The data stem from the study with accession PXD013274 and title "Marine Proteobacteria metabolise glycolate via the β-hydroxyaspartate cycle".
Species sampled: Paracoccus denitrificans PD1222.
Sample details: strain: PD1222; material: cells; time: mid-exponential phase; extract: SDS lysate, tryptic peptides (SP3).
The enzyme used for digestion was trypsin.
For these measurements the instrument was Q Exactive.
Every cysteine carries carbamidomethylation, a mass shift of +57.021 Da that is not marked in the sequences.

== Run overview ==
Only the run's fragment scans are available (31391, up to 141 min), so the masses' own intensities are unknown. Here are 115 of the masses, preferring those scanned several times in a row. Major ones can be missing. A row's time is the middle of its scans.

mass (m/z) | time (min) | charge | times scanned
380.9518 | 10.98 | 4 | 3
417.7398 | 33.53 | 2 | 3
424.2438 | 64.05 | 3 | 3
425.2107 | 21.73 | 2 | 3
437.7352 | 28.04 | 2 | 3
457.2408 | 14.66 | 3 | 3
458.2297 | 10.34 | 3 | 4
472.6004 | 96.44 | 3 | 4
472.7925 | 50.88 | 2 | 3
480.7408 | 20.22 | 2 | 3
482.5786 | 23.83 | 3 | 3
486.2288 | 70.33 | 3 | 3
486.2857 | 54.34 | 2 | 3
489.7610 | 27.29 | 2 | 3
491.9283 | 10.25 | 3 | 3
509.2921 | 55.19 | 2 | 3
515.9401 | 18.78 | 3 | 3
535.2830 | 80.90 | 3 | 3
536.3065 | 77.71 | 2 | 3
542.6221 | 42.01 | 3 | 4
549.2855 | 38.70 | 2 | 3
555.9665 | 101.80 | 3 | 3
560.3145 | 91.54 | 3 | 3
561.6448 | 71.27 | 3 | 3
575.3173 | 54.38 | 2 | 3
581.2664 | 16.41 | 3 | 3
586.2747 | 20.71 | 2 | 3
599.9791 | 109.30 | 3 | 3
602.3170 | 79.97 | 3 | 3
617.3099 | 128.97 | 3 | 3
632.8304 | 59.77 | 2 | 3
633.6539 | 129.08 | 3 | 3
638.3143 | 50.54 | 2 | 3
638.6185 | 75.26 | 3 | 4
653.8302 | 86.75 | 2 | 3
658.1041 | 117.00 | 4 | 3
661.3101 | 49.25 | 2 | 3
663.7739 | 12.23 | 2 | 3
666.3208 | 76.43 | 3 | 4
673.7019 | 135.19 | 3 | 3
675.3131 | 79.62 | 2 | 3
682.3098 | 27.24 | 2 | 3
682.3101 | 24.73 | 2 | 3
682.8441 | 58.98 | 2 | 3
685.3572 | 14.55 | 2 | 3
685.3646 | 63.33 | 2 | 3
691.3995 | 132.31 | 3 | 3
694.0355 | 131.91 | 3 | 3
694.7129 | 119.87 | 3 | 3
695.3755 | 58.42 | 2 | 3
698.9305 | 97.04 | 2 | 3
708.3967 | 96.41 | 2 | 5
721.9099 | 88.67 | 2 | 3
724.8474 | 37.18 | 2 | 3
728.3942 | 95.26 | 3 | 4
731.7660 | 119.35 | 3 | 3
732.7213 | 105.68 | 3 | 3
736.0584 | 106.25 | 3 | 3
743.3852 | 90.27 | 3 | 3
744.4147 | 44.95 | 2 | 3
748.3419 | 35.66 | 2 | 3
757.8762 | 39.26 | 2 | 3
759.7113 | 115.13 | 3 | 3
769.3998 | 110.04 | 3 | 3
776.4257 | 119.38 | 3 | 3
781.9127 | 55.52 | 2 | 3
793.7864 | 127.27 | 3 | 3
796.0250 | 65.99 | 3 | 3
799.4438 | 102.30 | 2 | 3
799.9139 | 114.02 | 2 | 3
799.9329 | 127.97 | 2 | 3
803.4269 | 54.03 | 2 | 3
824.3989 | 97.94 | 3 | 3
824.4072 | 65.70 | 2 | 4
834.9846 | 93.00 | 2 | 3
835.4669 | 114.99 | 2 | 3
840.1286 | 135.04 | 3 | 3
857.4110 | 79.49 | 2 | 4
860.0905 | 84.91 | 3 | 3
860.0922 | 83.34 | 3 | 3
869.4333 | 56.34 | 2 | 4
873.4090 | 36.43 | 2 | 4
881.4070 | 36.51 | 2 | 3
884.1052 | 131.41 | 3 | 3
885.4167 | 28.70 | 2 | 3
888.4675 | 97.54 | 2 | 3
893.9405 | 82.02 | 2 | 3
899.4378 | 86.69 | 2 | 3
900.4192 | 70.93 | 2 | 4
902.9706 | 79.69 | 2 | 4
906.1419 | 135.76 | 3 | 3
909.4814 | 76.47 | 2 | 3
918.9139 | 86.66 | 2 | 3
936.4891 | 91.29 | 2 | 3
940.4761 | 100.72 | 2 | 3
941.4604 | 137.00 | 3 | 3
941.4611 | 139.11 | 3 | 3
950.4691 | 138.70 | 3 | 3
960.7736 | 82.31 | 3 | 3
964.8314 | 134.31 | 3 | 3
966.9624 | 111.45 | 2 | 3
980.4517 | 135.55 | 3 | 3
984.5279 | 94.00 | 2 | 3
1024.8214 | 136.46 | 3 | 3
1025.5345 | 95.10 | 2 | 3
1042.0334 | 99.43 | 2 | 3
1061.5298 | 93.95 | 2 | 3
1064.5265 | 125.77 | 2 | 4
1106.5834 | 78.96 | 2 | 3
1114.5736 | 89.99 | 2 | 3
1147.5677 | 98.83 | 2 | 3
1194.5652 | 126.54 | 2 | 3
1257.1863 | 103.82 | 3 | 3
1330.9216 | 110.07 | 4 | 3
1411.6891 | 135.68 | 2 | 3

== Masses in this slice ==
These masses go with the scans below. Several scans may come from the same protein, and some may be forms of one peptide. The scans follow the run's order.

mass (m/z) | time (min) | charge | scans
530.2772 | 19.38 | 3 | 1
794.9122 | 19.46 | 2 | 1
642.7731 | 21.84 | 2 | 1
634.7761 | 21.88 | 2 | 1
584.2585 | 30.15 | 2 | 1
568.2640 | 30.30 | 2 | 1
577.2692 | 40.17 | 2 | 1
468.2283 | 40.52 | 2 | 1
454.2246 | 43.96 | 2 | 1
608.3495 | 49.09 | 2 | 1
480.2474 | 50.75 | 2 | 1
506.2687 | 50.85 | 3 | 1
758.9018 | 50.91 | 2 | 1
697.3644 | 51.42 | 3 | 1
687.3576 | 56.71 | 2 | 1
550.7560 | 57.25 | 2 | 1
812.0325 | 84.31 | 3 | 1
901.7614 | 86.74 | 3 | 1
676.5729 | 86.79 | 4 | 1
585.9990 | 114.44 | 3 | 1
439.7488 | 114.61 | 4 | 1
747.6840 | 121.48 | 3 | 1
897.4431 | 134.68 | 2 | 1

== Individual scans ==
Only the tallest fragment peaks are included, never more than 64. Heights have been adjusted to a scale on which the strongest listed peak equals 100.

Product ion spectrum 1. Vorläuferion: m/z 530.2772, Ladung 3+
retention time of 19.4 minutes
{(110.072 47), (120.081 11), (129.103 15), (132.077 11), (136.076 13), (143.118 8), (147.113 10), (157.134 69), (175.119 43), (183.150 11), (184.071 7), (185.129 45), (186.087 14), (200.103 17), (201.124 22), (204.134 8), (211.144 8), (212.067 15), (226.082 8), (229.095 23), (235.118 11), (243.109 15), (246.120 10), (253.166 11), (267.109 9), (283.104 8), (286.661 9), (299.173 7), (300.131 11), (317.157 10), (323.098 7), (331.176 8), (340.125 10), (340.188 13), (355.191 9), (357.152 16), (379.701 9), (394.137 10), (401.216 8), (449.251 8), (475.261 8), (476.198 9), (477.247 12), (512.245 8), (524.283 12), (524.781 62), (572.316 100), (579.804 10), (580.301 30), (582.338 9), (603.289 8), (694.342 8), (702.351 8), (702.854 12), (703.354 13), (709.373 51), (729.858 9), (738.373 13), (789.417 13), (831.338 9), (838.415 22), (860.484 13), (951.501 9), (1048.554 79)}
What each peak is: 110.07 is imm(H), 157.13 is a2, 175.12 is y1, 183.15 is int. PL-CO, 185.13 is b2, 186.09 is int. AN, 211.14 is int. PL, 229.10 is int. NN, 235.12 is int. HP, 243.11 is int. NQ, 267.11 is int. EH, 286.66 is y5 2+, 299.17 is b3, 300.13 is int. ANN, 340.19 is int. PLE, 355.19 is y6 2+, 357.15 is int. NNQ, 475.26 is y4, 477.25 is int. PLEH, 524.78 is y9 2+, 572.32 is y5, 579.80 is y10-H2O 2+, 580.30 is y10-NH3 2+, 694.34 is y12-NH3 2+, 702.85 is y12 2+, 703.35 is y12 2+ isotope, 709.37 is y6, 729.86 is y13-NH3 2+, 738.37 is y13 2+, 838.42 is y7, 951.50 is y8, 1048.55 is y9
Match: IANNQPLEHPSNVR - almost certain, 99%

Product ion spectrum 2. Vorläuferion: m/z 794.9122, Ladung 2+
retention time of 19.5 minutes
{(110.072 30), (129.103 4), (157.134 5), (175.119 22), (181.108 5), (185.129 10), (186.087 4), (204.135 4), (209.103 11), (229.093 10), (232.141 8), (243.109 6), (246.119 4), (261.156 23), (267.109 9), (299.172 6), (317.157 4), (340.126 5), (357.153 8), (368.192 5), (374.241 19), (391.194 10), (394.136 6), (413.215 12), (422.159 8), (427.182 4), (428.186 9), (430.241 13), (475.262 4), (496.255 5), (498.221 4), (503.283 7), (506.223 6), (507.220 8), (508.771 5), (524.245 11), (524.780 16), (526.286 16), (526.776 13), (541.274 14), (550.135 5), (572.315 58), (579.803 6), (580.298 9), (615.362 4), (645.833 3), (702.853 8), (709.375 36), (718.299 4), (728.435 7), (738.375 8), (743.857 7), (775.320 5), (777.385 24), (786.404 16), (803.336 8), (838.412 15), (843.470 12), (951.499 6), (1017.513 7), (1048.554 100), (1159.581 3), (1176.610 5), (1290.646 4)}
The same neutral mass as scan 1, at another charge and at about the same time. Shared peaks include scan 1's y5, y6, y7, y8, y9, y9 2+, y12 2+ and y13 2+.
What each peak is: 110.07 is imm(H), 157.13 is a2, 175.12 is y1, 185.13 is b2, 186.09 is int. AN, 229.09 is int. NN, 243.11 is int. NQ, 267.11 is int. EH, 299.17 is b3, 357.15 is int. NNQ, 413.22 is b4, 428.19 is int. ANNQ, 475.26 is y4, 524.25 is b5-NH3, 524.78 is y9 2+, 541.27 is b5, 572.32 is y5, 579.80 is y10-H2O 2+, 580.30 is y10-NH3 2+, 645.83 is y11 2+, 702.85 is y12 2+, 709.38 is y6, 738.38 is y13 2+, 786.40 is p-NH3 2+, 838.41 is y7, 951.50 is y8, 1017.51 is b9, 1048.55 is y9, 1159.58 is y10-NH3, 1176.61 is y10, 1290.65 is y11
Match: IANNQPLEHPSNVR - almost certain, 99%

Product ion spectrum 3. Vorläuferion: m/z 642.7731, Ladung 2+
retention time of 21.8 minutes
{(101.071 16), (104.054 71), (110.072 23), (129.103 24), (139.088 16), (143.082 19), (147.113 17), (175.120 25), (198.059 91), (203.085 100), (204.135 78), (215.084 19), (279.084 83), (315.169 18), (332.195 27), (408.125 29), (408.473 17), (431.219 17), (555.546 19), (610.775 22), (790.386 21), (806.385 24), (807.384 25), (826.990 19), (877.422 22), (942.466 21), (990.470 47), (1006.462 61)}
What each peak is: 101.07 is imm(Q), 104.05 is imm(M), 129.10 is y1-H2O, 143.08 is int. AA, 147.11 is y1, 204.14 is y2, 215.08 is b2-CH4SO, 279.08 is b2, 315.17 is y3-NH3, 332.20 is y3, 408.13 is b3, 610.78 is p-CH4SO 2+, 806.39 is y7, 807.38 is y7 isotope, 877.42 is y8, 942.47 is y9-CH4SO, 1006.46 is y9
Match: MM[Oxidation]EAAQQM[Oxidation]QGK - about even, 50%; alternatively M[Oxidation]MEAAQQM[Oxidation]QGK - about even, 45%
Positional isomers that this scan does not fully resolve.

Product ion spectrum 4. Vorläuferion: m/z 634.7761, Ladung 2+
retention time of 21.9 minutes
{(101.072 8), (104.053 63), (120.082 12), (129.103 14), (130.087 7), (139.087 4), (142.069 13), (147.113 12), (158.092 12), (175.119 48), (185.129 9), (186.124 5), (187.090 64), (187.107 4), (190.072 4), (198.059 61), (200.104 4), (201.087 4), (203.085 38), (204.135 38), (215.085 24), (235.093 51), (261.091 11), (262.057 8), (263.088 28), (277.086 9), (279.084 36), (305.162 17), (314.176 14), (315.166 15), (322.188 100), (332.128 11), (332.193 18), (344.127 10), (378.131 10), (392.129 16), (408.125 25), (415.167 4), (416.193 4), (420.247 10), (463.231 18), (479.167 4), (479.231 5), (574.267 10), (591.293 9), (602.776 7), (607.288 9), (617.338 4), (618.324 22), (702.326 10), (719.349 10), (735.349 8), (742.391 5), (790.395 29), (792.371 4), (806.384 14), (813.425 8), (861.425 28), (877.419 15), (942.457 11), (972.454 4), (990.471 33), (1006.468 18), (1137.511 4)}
What each peak is: 101.07 is imm(Q), 104.05 is imm(M), 129.10 is y1-H2O, 130.09 is y1-NH3, 147.11 is y1, 186.12 is y2-H2O, 187.11 is y2-NH3, 204.14 is y2, 215.09 is b2-CH4SO, 279.08 is b2, 315.17 is y3-NH3, 332.19 is y3, 344.13 is b3-CH4SO, 408.13 is b3, 415.17 is b4-CH4SO, 463.23 is y4, 479.17 is b4, 574.27 is y5-NH3, 591.29 is y5, 602.78 is p-CH4SO 2+, 702.33 is y6-NH3, 719.35 is y6, 790.40 is y7, 861.43 is y8, 972.45 is y9-H2O, 990.47 is y9, 1137.51 is y10
Match: MM[Oxidation]EAAQQMQGK - highly likely, 95%; alternatively M[Oxidation]MEAAQQMQGK - less likely, 5%
Positional isomers that this scan does not fully resolve.

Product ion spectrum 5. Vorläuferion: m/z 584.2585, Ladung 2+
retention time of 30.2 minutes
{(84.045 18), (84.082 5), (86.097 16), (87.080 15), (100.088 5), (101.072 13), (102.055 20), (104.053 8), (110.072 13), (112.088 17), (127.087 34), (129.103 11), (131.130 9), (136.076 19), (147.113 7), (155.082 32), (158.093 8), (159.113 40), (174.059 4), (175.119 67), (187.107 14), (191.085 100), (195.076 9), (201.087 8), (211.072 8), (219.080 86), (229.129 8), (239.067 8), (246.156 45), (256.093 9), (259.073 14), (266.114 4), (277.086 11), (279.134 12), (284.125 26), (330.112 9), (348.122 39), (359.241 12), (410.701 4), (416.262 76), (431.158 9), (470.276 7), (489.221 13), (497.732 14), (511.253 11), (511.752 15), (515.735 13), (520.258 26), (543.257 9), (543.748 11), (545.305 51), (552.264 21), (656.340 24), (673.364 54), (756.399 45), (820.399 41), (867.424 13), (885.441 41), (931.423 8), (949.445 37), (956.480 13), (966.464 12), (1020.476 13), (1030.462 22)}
What each peak is: 84.05 is imm(E-H2O), 86.10 is imm(L/I), 101.07 is imm(Q), 102.06 is imm(E), 104.05 is imm(M), 112.09 is imm(R-NH3), 155.08 is b2-CH4SO, 158.09 is y1-NH3, 175.12 is y1, 191.09 is a2, 201.09 is int. AE, 219.08 is b2, 229.13 is y2-NH3, 246.16 is y2, 259.07 is int. EM[Oxidation]-H2O, 277.09 is int. EM[Oxidation], 284.13 is b3-CH4SO, 330.11 is b3-H2O, 348.12 is b3, 359.24 is y3, 410.70 is y7 2+, 416.26 is y4, 431.16 is b4-CH4SO, 545.31 is y5, 552.26 is p-CH4SO 2+, 656.34 is y6-NH3, 673.36 is y6, 756.40 is y7-CH4SO, 820.40 is y7, 885.44 is y8-CH4SO, 931.42 is y8-H2O, 949.45 is y8, 956.48 is y9-CH4SO, 1020.48 is y9
Match: M[Oxidation]AEM[Oxidation]QEGLAR - almost certain, 99%

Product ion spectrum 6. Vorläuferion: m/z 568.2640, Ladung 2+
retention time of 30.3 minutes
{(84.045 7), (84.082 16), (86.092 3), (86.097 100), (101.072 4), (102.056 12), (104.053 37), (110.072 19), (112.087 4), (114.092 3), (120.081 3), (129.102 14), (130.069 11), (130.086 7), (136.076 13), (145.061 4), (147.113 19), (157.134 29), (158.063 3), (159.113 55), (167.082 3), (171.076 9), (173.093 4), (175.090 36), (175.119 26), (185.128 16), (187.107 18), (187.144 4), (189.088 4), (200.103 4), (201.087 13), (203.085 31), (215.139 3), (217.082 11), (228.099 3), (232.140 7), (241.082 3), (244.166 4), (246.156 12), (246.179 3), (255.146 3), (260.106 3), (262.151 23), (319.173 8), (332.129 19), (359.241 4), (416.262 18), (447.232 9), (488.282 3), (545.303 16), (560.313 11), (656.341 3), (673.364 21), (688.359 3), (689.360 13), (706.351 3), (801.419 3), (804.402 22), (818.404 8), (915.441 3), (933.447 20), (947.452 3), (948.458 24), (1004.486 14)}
Relative to scan 5, this peptide measures about 31.99 Da lighter. Recurring here: that scan's y1, y2, y3, y4, y5 and y6.
What each peak is: 84.05 is imm(E-H2O), 86.10 is imm(L/I), 101.07 is imm(Q), 102.06 is imm(E), 104.05 is imm(M), 112.09 is imm(R-NH3), 157.13 is int. LA-CO, 173.09 is int. AE-CO, 175.09 is a2, 175.12 is y1, 185.13 is int. LA, 201.09 is int. AE, 203.09 is b2, 246.16 is y2, 260.11 is int. MQ, 332.13 is b3, 359.24 is y3, 416.26 is y4, 545.30 is y5, 656.34 is y6-NH3, 673.36 is y6, 804.40 is y7, 915.44 is y8-H2O, 933.45 is y8, 1004.49 is y9
Match: MAEMQEGLAR - almost certain, 99%

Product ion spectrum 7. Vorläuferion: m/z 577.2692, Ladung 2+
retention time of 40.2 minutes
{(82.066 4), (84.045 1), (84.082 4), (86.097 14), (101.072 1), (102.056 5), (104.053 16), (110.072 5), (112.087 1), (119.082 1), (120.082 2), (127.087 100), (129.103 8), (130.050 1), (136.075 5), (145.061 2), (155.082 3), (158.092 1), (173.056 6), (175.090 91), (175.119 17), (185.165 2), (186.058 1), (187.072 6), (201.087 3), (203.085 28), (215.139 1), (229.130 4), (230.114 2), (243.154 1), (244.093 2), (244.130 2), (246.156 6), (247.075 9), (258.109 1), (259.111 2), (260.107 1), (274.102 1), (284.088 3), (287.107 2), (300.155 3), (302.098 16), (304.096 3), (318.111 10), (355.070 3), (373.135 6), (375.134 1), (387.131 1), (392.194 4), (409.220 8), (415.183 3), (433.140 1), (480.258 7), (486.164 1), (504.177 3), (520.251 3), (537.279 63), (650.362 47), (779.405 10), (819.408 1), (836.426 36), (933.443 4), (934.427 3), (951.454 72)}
What each peak is: 84.05 is imm(E-H2O), 86.10 is imm(L/I), 102.06 is imm(E), 104.05 is imm(M), 112.09 is imm(R-NH3), 136.08 is imm(Y), 145.06 is int. DG-CO, 158.09 is y1-NH3, 173.06 is int. DG, 175.09 is a2, 175.12 is y1, 187.07 is int. GE, 203.09 is b2, 229.13 is y2-NH3, 246.16 is y2, 247.08 is int. MD, 284.09 is int. DGE-H2O, 300.16 is int. GEL, 302.10 is int. DGE, 304.10 is int. MDG, 318.11 is b3, 375.13 is b4, 392.19 is y3-NH3, 409.22 is y3, 415.18 is int. DGEL, 433.14 is int. MDGE, 480.26 is y4, 486.16 is b5-H2O, 504.18 is b5, 520.25 is y5-NH3, 537.28 is y5, 650.36 is y6, 779.41 is y7, 836.43 is y8, 933.44 is y9-H2O, 934.43 is y9-NH3, 951.45 is y9
Match: AMDGELGAYAR - almost certain, 99%

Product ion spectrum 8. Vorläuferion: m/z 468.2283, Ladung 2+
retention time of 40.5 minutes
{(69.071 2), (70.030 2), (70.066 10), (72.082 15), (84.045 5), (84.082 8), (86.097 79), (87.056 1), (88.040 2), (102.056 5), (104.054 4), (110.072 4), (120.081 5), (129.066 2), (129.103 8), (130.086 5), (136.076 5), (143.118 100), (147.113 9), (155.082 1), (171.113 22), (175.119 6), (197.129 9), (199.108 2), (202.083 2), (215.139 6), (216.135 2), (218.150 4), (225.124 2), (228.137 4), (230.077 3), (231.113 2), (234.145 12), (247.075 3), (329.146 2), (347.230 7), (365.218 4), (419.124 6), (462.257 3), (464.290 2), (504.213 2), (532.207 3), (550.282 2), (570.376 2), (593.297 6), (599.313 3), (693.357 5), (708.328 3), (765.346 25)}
What each peak is: 84.08 is imm(K-NH3), 86.10 is imm(L/I), 88.04 is imm(D), 104.05 is imm(M), 129.10 is y1-H2O, 130.09 is y1-NH3, 143.12 is a2, 147.11 is y1, 171.11 is b2, 216.14 is y2-H2O, 228.14 is b3, 234.15 is y2, 247.08 is int. DM, 347.23 is y3, 419.12 is int. GDMD, 462.26 is y4, 593.30 is y5, 708.33 is y6, 765.35 is y7
Match: GLGDMDLSK - almost certain, 99%

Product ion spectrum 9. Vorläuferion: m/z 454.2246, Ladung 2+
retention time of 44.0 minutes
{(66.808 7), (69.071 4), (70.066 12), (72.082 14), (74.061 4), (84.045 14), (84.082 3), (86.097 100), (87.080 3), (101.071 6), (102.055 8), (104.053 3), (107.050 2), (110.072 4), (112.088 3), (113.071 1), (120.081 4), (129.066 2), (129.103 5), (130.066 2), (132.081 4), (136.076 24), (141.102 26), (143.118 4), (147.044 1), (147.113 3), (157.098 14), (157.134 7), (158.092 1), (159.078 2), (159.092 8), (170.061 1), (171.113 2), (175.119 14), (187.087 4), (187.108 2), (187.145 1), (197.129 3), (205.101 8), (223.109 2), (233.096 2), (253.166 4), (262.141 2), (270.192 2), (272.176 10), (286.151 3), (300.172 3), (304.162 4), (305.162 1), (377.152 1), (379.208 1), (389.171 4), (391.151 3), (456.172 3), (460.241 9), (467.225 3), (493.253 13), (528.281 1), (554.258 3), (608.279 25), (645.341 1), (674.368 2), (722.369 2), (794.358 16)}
What each peak is: 86.10 is imm(L/I), 112.09 is imm(R-NH3), 120.08 is imm(F), 158.09 is y1-NH3, 159.09 is imm(W), 175.12 is y1, 272.18 is a2, 300.17 is b2, 305.16 is y2-NH3, 379.21 is y3, 389.17 is y6-NH3 2+, 493.25 is y4, 608.28 is y5, 794.36 is y6
Match: IWDNGFR - almost certain, 99%

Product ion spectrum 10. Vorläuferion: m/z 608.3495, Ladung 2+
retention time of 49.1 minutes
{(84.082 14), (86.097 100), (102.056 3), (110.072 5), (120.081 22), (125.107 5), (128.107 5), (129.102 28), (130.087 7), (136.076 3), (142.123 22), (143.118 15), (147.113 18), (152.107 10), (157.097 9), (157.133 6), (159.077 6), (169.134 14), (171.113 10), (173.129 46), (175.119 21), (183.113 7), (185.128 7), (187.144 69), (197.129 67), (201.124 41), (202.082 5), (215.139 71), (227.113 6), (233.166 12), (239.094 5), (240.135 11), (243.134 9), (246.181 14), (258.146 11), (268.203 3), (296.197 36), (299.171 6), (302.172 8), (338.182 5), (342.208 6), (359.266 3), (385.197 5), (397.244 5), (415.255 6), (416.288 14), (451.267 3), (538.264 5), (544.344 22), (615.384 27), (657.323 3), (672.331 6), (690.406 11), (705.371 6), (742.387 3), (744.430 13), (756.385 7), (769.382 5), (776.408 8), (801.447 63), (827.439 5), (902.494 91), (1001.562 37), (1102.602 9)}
What each peak is: 84.08 is imm(K-NH3), 86.10 is imm(L/I), 102.06 is imm(E), 129.10 is y1-H2O, 130.09 is y1-NH3, 143.12 is int. GL-CO, 147.11 is y1, 159.08 is int. TG, 171.11 is int. GL, 173.13 is int. TV-CO, 183.11 is int. TV-H2O, 187.14 is a2, 197.13 is b2-H2O, 201.12 is int. TV, 215.14 is b2, 240.14 is int. VTG-H2O, 246.18 is y2, 258.15 is int. VTG, 296.20 is b3-H2O, 299.17 is int. GAGL, 302.17 is int. TVT, 359.27 is y3, 397.24 is b4-H2O, 415.26 is b4, 416.29 is y4, 544.34 is y6, 615.38 is y7, 744.43 is y8, 801.45 is y9, 902.49 is y10, 1001.56 is y11, 1102.60 is y12
Match: LTVTGEAGAGLVK - almost certain, 99%

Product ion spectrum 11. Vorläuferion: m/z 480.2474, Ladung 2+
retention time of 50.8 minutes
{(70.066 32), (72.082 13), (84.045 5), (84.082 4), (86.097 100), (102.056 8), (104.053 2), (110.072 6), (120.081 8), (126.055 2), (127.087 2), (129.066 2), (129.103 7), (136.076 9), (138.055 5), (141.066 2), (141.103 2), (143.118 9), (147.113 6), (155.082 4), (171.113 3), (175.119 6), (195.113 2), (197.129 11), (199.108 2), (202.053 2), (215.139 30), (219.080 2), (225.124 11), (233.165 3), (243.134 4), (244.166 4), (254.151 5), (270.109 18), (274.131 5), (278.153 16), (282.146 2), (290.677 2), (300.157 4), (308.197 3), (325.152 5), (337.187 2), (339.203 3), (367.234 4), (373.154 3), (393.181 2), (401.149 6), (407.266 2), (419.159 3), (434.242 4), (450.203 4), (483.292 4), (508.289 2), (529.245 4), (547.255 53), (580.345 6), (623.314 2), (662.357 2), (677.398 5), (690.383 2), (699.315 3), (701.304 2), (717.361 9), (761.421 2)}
What each peak is: 70.07 is imm(P), 84.05 is imm(E-H2O), 84.08 is imm(K-NH3), 86.10 is imm(L/I), 102.06 is a1, 104.05 is imm(M), 127.09 is int. PG-CO, 129.10 is y1-H2O, 143.12 is int. LG-CO, 147.11 is y1, 155.08 is int. PG, 171.11 is int. LG, 215.14 is a2, 225.12 is b2-H2O, 243.13 is b2, 270.11 is int. PGD, 274.13 is y5 2+, 278.15 is y2, 282.15 is b3-H2O, 300.16 is b3, 393.18 is y3, 401.15 is int. PGDM, 450.20 is y4, 529.25 is y5-H2O, 547.26 is y5, 717.36 is y7
Match: ELGLPGDMK - almost certain, 99%

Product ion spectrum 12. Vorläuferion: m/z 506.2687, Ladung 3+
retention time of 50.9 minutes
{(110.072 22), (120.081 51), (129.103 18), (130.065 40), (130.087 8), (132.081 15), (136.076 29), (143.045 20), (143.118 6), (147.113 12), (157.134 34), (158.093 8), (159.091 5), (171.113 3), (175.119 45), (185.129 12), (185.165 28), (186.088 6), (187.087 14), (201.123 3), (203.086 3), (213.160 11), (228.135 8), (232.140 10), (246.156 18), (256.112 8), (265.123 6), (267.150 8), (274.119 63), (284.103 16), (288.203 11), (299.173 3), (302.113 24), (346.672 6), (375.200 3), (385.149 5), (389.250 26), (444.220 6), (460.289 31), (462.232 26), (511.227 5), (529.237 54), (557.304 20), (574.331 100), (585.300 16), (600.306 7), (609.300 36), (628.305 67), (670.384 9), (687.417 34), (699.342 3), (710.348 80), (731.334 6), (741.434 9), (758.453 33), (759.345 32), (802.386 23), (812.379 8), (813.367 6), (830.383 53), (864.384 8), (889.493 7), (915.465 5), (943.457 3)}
What each peak is: 157.13 is int. AL-CO, 158.09 is y1-NH3, 175.12 is y1, 185.13 is int. AL, 186.09 is int. NA, 203.09 is int. MA, 228.14 is int. LN, 265.12 is b4 2+, 288.20 is y2, 299.17 is int. ALN, 389.25 is y3, 460.29 is y4, 511.23 is b4-H2O, 529.24 is b4, 557.30 is y5-NH3, 574.33 is y5, 600.31 is a5, 628.31 is b5, 670.38 is y6-NH3, 687.42 is y6, 758.45 is y7, 759.35 is b6, 802.39 is a7, 812.38 is b7-H2O, 830.38 is b7, 889.49 is y8
Match: QREDVMALNATLR - almost certain, 99%
Likely co-fragmented peptide: DWTFSEAR [z=2] - 246.16 is y2, 302.11 is b2, 375.20 is y3, 462.23 is y4, 609.30 is y5, 710.35 is y6

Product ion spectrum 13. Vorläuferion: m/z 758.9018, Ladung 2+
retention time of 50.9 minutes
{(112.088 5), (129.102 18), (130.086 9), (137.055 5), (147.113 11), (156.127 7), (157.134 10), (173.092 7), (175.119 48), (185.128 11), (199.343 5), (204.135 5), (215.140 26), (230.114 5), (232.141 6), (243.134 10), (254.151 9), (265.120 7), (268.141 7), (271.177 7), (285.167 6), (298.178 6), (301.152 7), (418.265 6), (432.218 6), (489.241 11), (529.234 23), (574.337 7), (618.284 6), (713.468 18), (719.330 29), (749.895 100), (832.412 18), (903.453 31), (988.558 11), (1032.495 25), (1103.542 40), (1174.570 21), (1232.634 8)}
The same neutral mass as scan 12, at another charge and at about the same time. Shared peaks include that scan's b4, y1 and y5.
What each peak is: 112.09 is imm(R-NH3), 175.12 is y1, 268.14 is b2-NH3, 271.18 is y2-NH3, 285.17 is b2, 529.23 is b4, 574.34 is y5, 749.90 is p-H2O 2+, 988.56 is y9, 1232.63 is y11
Match: QREDVMALNATLR - highly likely, 90%

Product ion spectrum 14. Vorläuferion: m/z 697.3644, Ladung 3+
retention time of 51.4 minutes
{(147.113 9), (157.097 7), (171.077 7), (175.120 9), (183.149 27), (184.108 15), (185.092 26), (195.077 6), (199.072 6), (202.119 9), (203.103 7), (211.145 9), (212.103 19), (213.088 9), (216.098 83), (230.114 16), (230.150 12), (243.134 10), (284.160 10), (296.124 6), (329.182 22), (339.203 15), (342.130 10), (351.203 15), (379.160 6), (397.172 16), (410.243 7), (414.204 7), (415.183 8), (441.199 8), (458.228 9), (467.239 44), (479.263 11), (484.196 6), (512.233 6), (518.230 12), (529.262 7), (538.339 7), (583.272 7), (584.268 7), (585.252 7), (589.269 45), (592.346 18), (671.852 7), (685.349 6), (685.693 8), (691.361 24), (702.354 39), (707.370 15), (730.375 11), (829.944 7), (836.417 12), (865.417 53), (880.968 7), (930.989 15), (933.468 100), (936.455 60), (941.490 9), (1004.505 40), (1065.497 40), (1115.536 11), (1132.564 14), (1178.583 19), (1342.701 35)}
What each peak is: 147.11 is y1, 183.15 is int. PI-CO, 185.09 is int. TT-H2O, 202.12 is a2, 203.10 is int. TT, 211.15 is int. PI, 212.10 is b2-H2O, 213.09 is b2-NH3, 230.11 is b2, 230.15 is int. TK, 339.20 is int. PIQ, 342.13 is int. PED, 351.20 is y3, 410.24 is int. PIQA, 415.18 is b4-NH3, 458.23 is y8-H2O 2+, 467.24 is y8 2+, 479.26 is y4, 583.27 is int. PEDLQ, 592.35 is y5, 671.85 is y12 2+, 691.36 is p-H2O 3+, 707.37 is y6, 730.38 is b7-H2O, 829.94 is y15 2+, 836.42 is y7, 930.99 is y17 2+, 933.47 is y8, 941.49 is b9-NH3, 1004.51 is y9, 1115.54 is y10-NH3, 1132.56 is y10, 1342.70 is y12
Match: QTTTSTKPIQAPEDLQGFK - almost certain, 99%

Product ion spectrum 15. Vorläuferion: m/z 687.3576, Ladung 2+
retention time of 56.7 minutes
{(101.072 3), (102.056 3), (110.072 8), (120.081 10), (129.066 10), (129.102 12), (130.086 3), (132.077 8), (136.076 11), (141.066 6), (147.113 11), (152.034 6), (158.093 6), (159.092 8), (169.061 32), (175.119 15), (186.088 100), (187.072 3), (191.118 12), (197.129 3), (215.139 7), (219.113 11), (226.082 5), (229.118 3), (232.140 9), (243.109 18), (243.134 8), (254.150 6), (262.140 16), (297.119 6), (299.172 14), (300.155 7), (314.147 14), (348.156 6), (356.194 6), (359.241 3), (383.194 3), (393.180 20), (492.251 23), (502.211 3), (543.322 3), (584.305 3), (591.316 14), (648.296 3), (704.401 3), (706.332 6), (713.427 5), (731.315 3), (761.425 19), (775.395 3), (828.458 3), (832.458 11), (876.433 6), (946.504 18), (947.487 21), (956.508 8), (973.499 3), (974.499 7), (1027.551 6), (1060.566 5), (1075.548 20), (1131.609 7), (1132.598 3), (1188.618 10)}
What each peak is: 101.07 is imm(Q), 102.06 is imm(E), 129.07 is int. AG, 129.10 is y1-H2O, 130.09 is y1-NH3, 147.11 is y1, 158.09 is a2, 169.06 is b2-NH3, 186.09 is b2, 215.14 is int. IE-CO, 243.11 is int. NAG, 243.13 is int. IE, 262.14 is y2, 299.17 is b3, 356.19 is int. NAGL, 393.18 is y3, 492.25 is y4, 591.32 is y5, 704.40 is y6, 761.43 is y7, 832.46 is y8, 946.50 is y9, 1075.55 is y10, 1188.62 is y11
Match: GQIENAGLVVMDK - almost certain, 99%
Likely co-fragmented peptide: AFEAGADGIIASPR [z=2] - 175.12 is y1, 219.11 is b2, 348.16 is b3, 543.32 is y5, 713.43 is y7, 828.46 is y8, 1027.55 is y11

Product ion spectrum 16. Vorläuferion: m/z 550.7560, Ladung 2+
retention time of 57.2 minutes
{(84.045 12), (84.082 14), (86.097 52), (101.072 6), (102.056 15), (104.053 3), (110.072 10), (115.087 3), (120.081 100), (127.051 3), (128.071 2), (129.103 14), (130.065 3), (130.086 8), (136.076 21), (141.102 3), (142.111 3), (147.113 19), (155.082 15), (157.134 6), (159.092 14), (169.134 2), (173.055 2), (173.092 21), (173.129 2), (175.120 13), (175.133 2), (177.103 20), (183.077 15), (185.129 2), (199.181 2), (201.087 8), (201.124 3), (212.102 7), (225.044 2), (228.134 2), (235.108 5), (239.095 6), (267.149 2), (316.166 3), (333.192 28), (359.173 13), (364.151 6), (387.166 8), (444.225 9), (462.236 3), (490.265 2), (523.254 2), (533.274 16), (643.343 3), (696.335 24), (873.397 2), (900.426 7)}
What each peak is: 84.05 is imm(E-H2O), 84.08 is imm(K-NH3), 102.06 is a1, 120.08 is imm(F), 129.10 is y1-H2O, 130.09 is y1-NH3, 136.08 is imm(Y), 147.11 is y1, 159.09 is imm(W), 173.09 is a2, 183.08 is b2-H2O, 201.09 is b2, 235.11 is int. YA, 316.17 is y2-NH3, 333.19 is y2, 364.15 is int. YAE, 387.17 is b4-H2O, 444.23 is y3-H2O, 462.24 is y3, 533.27 is y4, 696.34 is y5, 900.43 is y7
Match: EAGFYAEWK - almost certain, 99%

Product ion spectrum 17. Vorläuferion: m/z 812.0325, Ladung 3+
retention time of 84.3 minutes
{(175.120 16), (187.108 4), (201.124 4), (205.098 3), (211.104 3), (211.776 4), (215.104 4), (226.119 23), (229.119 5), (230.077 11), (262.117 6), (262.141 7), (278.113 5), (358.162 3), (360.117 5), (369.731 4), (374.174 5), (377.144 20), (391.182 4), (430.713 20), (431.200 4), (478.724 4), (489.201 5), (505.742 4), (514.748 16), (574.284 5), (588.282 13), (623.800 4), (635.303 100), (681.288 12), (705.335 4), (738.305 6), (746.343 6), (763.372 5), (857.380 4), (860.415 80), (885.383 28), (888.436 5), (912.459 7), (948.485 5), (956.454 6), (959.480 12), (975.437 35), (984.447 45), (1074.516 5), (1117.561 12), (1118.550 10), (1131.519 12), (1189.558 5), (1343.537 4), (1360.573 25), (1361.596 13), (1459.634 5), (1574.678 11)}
What each peak is: 187.11 is int. DV-CO, 201.12 is int. DL-CO, 205.10 is int. GF, 215.10 is int. DV, 226.12 is int. PQ, 229.12 is int. DL, 230.08 is int. ND, 262.14 is y2, 358.16 is int. DLE, 374.17 is int. PFE, 377.14 is int. FND, 391.18 is y3, 430.71 is y7 2+, 489.20 is int. PFED, 635.30 is y5, 681.29 is b6, 738.31 is b7, 746.34 is y6-NH3, 763.37 is y6, 857.38 is a8, 860.42 is y7, 885.38 is b8, 956.45 is a9, 975.44 is y8, 984.45 is b9, 1074.52 is y9, 1131.52 is b10, 1189.56 is y10, 1343.54 is b12-NH3, 1360.57 is b12, 1459.63 is b13, 1574.68 is b14
Match: GDLEEHGFVFNDVDPQPFEDK - almost certain, 99%

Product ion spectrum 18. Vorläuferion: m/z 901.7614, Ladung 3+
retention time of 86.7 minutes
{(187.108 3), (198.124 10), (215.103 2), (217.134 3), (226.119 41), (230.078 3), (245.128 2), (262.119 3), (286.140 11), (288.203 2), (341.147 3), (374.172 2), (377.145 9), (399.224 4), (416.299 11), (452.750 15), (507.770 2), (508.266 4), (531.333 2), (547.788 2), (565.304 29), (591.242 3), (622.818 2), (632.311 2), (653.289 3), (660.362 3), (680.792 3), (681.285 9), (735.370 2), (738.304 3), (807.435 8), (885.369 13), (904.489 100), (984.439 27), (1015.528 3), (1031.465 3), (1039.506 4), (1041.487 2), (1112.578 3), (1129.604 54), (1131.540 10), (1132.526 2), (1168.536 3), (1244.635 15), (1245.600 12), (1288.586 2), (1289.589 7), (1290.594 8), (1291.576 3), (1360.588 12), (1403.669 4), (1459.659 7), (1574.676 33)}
Relative to scan 17, the neutral mass is about 269.19 Da heavier. Recurring here: scan 17's b6, b7, b8, b9, b12, b13 and b14. Shifted by that mass, divided by the ion's charge: that scan's y2 to 531.33 (y4 here), y3 to 660.36 (y5 here), y5 to 904.49 (y7 here), y7 to 1129.60 (y9 here), y7 2+ to 565.30 (y9 2+ here).
What each peak is: 187.11 is int. DV-CO, 198.12 is int. PQ-CO, 215.10 is int. DV, 217.13 is int. PF-CO, 226.12 is int. PQ, 230.08 is int. ND, 245.13 is int. PF, 262.12 is int. FN, 286.14 is b3, 288.20 is y2, 341.15 is b6 2+, 374.17 is int. PFE, 377.15 is int. FND, 416.30 is y3, 452.75 is y7 2+, 507.77 is y8-H2O 2+, 508.27 is y8-NH3 2+, 531.33 is y4, 565.30 is y9 2+, 622.82 is y10 2+, 653.29 is a6, 660.36 is y5, 680.79 is b12 2+, 681.29 is b6, 738.30 is b7, 807.44 is y6, 885.37 is b8, 904.49 is y7, 984.44 is b9, 1015.53 is y8-NH3, 1112.58 is y9-NH3, 1129.60 is y9, 1244.64 is y10, 1360.59 is b12, 1459.66 is b13, 1574.68 is b14
Match: GDLEEHGFVFNDVDPQPFEDKLR - almost certain, 99%

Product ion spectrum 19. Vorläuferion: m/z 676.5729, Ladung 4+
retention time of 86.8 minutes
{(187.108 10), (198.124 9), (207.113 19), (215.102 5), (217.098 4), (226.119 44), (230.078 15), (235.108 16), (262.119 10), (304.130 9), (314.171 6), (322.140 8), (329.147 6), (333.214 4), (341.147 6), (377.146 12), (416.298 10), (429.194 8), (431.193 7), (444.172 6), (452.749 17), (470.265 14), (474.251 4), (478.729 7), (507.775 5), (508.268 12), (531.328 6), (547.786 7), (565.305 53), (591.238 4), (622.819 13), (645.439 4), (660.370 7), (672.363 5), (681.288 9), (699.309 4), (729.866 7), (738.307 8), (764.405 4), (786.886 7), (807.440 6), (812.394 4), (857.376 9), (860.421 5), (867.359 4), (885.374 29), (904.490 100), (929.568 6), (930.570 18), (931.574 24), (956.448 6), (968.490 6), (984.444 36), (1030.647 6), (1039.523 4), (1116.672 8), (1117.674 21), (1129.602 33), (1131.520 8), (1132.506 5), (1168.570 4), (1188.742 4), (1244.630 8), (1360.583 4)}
The same neutral mass as scan 18, in a different charge state and at about the same time. Recurring here: that scan's y5, y6, y7, y7 2+, y9, y9 2+, y10 and y10 2+.
What each peak is: 187.11 is int. DV-CO, 198.12 is int. PQ-CO, 215.10 is int. DV, 226.12 is int. PQ, 230.08 is int. ND, 262.12 is int. FN, 329.15 is int. NDV, 341.15 is b6 2+, 377.15 is int. FND, 416.30 is y3, 444.17 is int. NDVD, 452.75 is y7 2+, 507.78 is y8-H2O 2+, 508.27 is y8-NH3 2+, 531.33 is y4, 565.31 is y9 2+, 622.82 is y10 2+, 660.37 is y5, 681.29 is b6, 729.87 is y12 2+, 738.31 is b7, 786.89 is y13 2+, 807.44 is y6, 857.38 is a8, 860.42 is y14 2+, 867.36 is b8-H2O, 885.37 is b8, 904.49 is y7, 956.45 is a9, 984.44 is b9, 1129.60 is y9, 1131.52 is b10, 1244.63 is y10, 1360.58 is b12
Match: GDLEEHGFVFNDVDPQPFEDKLR - almost certain, 99%
Likely co-fragmented peptide: LAEAGFFFPPEK [z=2] - 314.17 is b3, 470.27 is y4, 968.49 is y8, 1039.52 is y9, 1168.57 is y10

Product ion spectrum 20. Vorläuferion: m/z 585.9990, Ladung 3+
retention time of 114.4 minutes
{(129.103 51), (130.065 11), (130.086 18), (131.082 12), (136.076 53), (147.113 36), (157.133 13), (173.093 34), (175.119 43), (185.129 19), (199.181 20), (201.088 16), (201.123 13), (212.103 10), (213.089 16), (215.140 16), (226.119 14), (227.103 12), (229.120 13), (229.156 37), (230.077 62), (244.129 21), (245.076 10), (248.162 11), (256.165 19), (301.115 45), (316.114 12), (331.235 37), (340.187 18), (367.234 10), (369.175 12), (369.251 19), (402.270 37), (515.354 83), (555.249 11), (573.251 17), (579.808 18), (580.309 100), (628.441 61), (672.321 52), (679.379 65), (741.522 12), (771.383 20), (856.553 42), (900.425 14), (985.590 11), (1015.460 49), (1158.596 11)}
What each peak is: 129.10 is y1-H2O, 130.09 is y1-NH3, 147.11 is y1, 157.13 is int. LA-CO, 173.09 is a2, 185.13 is int. LA, 201.09 is b2, 201.12 is int. EV-CO, 229.12 is int. EV, 244.13 is int. DK, 245.08 is int. ED, 256.17 is int. LAA, 316.11 is b3, 331.24 is y3, 369.25 is int. ILAA, 402.27 is y4, 515.35 is y5, 555.25 is b5-H2O, 573.25 is b5, 628.44 is y6, 672.32 is b6, 741.52 is y7, 771.38 is b7, 856.55 is y8, 900.43 is b8, 985.59 is y9, 1015.46 is b9
Match: AEDKEVVEDLILAAIK - almost certain, 99%

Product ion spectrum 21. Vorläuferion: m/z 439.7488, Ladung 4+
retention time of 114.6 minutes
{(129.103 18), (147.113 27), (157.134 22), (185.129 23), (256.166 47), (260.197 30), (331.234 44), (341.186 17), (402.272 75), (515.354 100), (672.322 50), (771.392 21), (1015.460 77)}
The same neutral mass as scan 20, at another charge and at about the same time. Recurring here: that scan's b6, b7, b9, y1, y3, y4 and y5.
What each peak is: 129.10 is y1-H2O, 147.11 is y1, 157.13 is int. LA-CO, 185.13 is int. LA, 256.17 is int. LAA, 260.20 is y2, 331.23 is y3, 402.27 is y4, 515.35 is y5, 672.32 is b6, 771.39 is b7, 1015.46 is b9
Match: AEDKEVVEDLILAAIK - almost certain, 99%

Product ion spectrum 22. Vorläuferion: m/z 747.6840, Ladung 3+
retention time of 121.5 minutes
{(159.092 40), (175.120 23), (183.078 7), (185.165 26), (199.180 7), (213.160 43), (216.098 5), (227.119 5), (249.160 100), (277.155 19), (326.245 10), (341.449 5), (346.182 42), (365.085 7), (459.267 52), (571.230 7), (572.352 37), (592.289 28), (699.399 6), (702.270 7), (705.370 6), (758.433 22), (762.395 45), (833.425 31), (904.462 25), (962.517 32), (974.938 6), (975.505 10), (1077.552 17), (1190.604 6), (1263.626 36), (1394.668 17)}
What each peak is: 159.09 is imm(W), 175.12 is y1, 216.10 is int. TN, 249.16 is a2, 277.16 is b2, 346.18 is y3, 459.27 is y4, 572.35 is y5, 758.43 is y6, 962.52 is y8, 1077.55 is y9, 1263.63 is y10, 1394.67 is y11
Match: YLSMTNHMWDGFWLLGNR - almost certain, 99%

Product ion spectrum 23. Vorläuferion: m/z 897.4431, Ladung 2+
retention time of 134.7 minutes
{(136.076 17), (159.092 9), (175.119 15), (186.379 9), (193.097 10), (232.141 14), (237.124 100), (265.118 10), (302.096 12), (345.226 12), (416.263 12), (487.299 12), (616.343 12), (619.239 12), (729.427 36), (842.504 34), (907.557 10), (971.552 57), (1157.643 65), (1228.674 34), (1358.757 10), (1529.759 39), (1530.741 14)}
What each peak is: 136.08 is imm(Y), 159.09 is imm(W), 175.12 is y1, 232.14 is y2, 237.12 is a2, 265.12 is b2, 302.10 is int. GDE, 345.23 is y3, 416.26 is y4, 487.30 is y5, 616.34 is y6, 619.24 is b6-H2O, 729.43 is y7, 842.50 is y8, 971.55 is y9, 1157.64 is y10, 1228.67 is y11, 1529.76 is y14
Match: TYGDEAWEILEAAIGR - almost certain, 99%

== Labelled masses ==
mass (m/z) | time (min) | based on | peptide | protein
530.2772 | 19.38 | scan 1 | IANNQPLEHPSNVR | TRAP dicarboxylate transporter, DctP subunit (A1BBI4)
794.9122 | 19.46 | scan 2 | IANNQPLEHPSNVR | TRAP dicarboxylate transporter, DctP subunit (A1BBI4)
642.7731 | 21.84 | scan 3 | MM[Oxidation]EAAQQM[Oxidation]QGK (site uncertain) | Nucleoid-associated protein Pden_3648 (A1B871)
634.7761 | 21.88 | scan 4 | MM[Oxidation]EAAQQMQGK (site uncertain) | Nucleoid-associated protein Pden_3648 (A1B871)
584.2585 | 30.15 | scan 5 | M[Oxidation]AEM[Oxidation]QEGLAR | Nucleoid-associated protein Pden_3648 (A1B871)
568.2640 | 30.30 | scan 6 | MAEMQEGLAR | Nucleoid-associated protein Pden_3648 (A1B871)
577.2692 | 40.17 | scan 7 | AMDGELGAYAR | TRAP dicarboxylate transporter, DctP subunit (A1BBI4)
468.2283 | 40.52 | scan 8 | GLGDMDLSK | Nucleoid-associated protein Pden_3648 (A1B871)
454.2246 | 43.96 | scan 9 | IWDNGFR | TRAP dicarboxylate transporter, DctP subunit (A1BBI4)
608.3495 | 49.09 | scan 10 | LTVTGEAGAGLVK | Nucleoid-associated protein Pden_3648 (A1B871)
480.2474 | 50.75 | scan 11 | ELGLPGDMK | Nucleoid-associated protein Pden_3648 (A1B871)
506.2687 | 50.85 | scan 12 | QREDVMALNATLR | TRAP dicarboxylate transporter, DctP subunit (A1BBI4)
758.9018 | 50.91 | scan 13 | QREDVMALNATLR | TRAP dicarboxylate transporter, DctP subunit (A1BBI4)
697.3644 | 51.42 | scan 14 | QTTTSTKPIQAPEDLQGFK | TRAP dicarboxylate transporter, DctP subunit (A1BBI4)
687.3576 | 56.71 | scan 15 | GQIENAGLVVMDK | TRAP dicarboxylate transporter, DctP subunit (A1BBI4)
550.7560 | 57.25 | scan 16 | EAGFYAEWK | TRAP dicarboxylate transporter, DctP subunit (A1BBI4)
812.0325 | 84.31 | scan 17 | GDLEEHGFVFNDVDPQPFEDK | TRAP dicarboxylate transporter, DctP subunit (A1BBI4)
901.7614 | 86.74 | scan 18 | GDLEEHGFVFNDVDPQPFEDKLR | TRAP dicarboxylate transporter, DctP subunit (A1BBI4)
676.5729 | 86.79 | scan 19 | GDLEEHGFVFNDVDPQPFEDKLR | TRAP dicarboxylate transporter, DctP subunit (A1BBI4)
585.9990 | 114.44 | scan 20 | AEDKEVVEDLILAAIK | Nucleoid-associated protein Pden_3648 (A1B871)
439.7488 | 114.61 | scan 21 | AEDKEVVEDLILAAIK | Nucleoid-associated protein Pden_3648 (A1B871)
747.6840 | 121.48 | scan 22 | YLSMTNHMWDGFWLLGNR | TRAP dicarboxylate transporter, DctP subunit (A1BBI4)
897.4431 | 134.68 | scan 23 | TYGDEAWEILEAAIGR | TRAP dicarboxylate transporter, DctP subunit (A1BBI4)

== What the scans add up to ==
- Scans 1, 2, 7, 9, 12, 13, 14, 15, 16, 17, 18, 19, 22 and 23: 11 peptides of TRAP dicarboxylate transporter, DctP subunit (Pden_4817, A1BBI4). These scans cover residues 36-49, 125-174, 232-249, 274-318 and 320-335 of its 338 residues.
- Scans 3, 4, 5, 6, 8, 10, 11, 20 and 21: 6 peptides of Nucleoid-associated protein Pden_3648 (Pden_3648, A1B871). These scans cover residues 4-46, 67-82 and 102-110 of its 113 residues.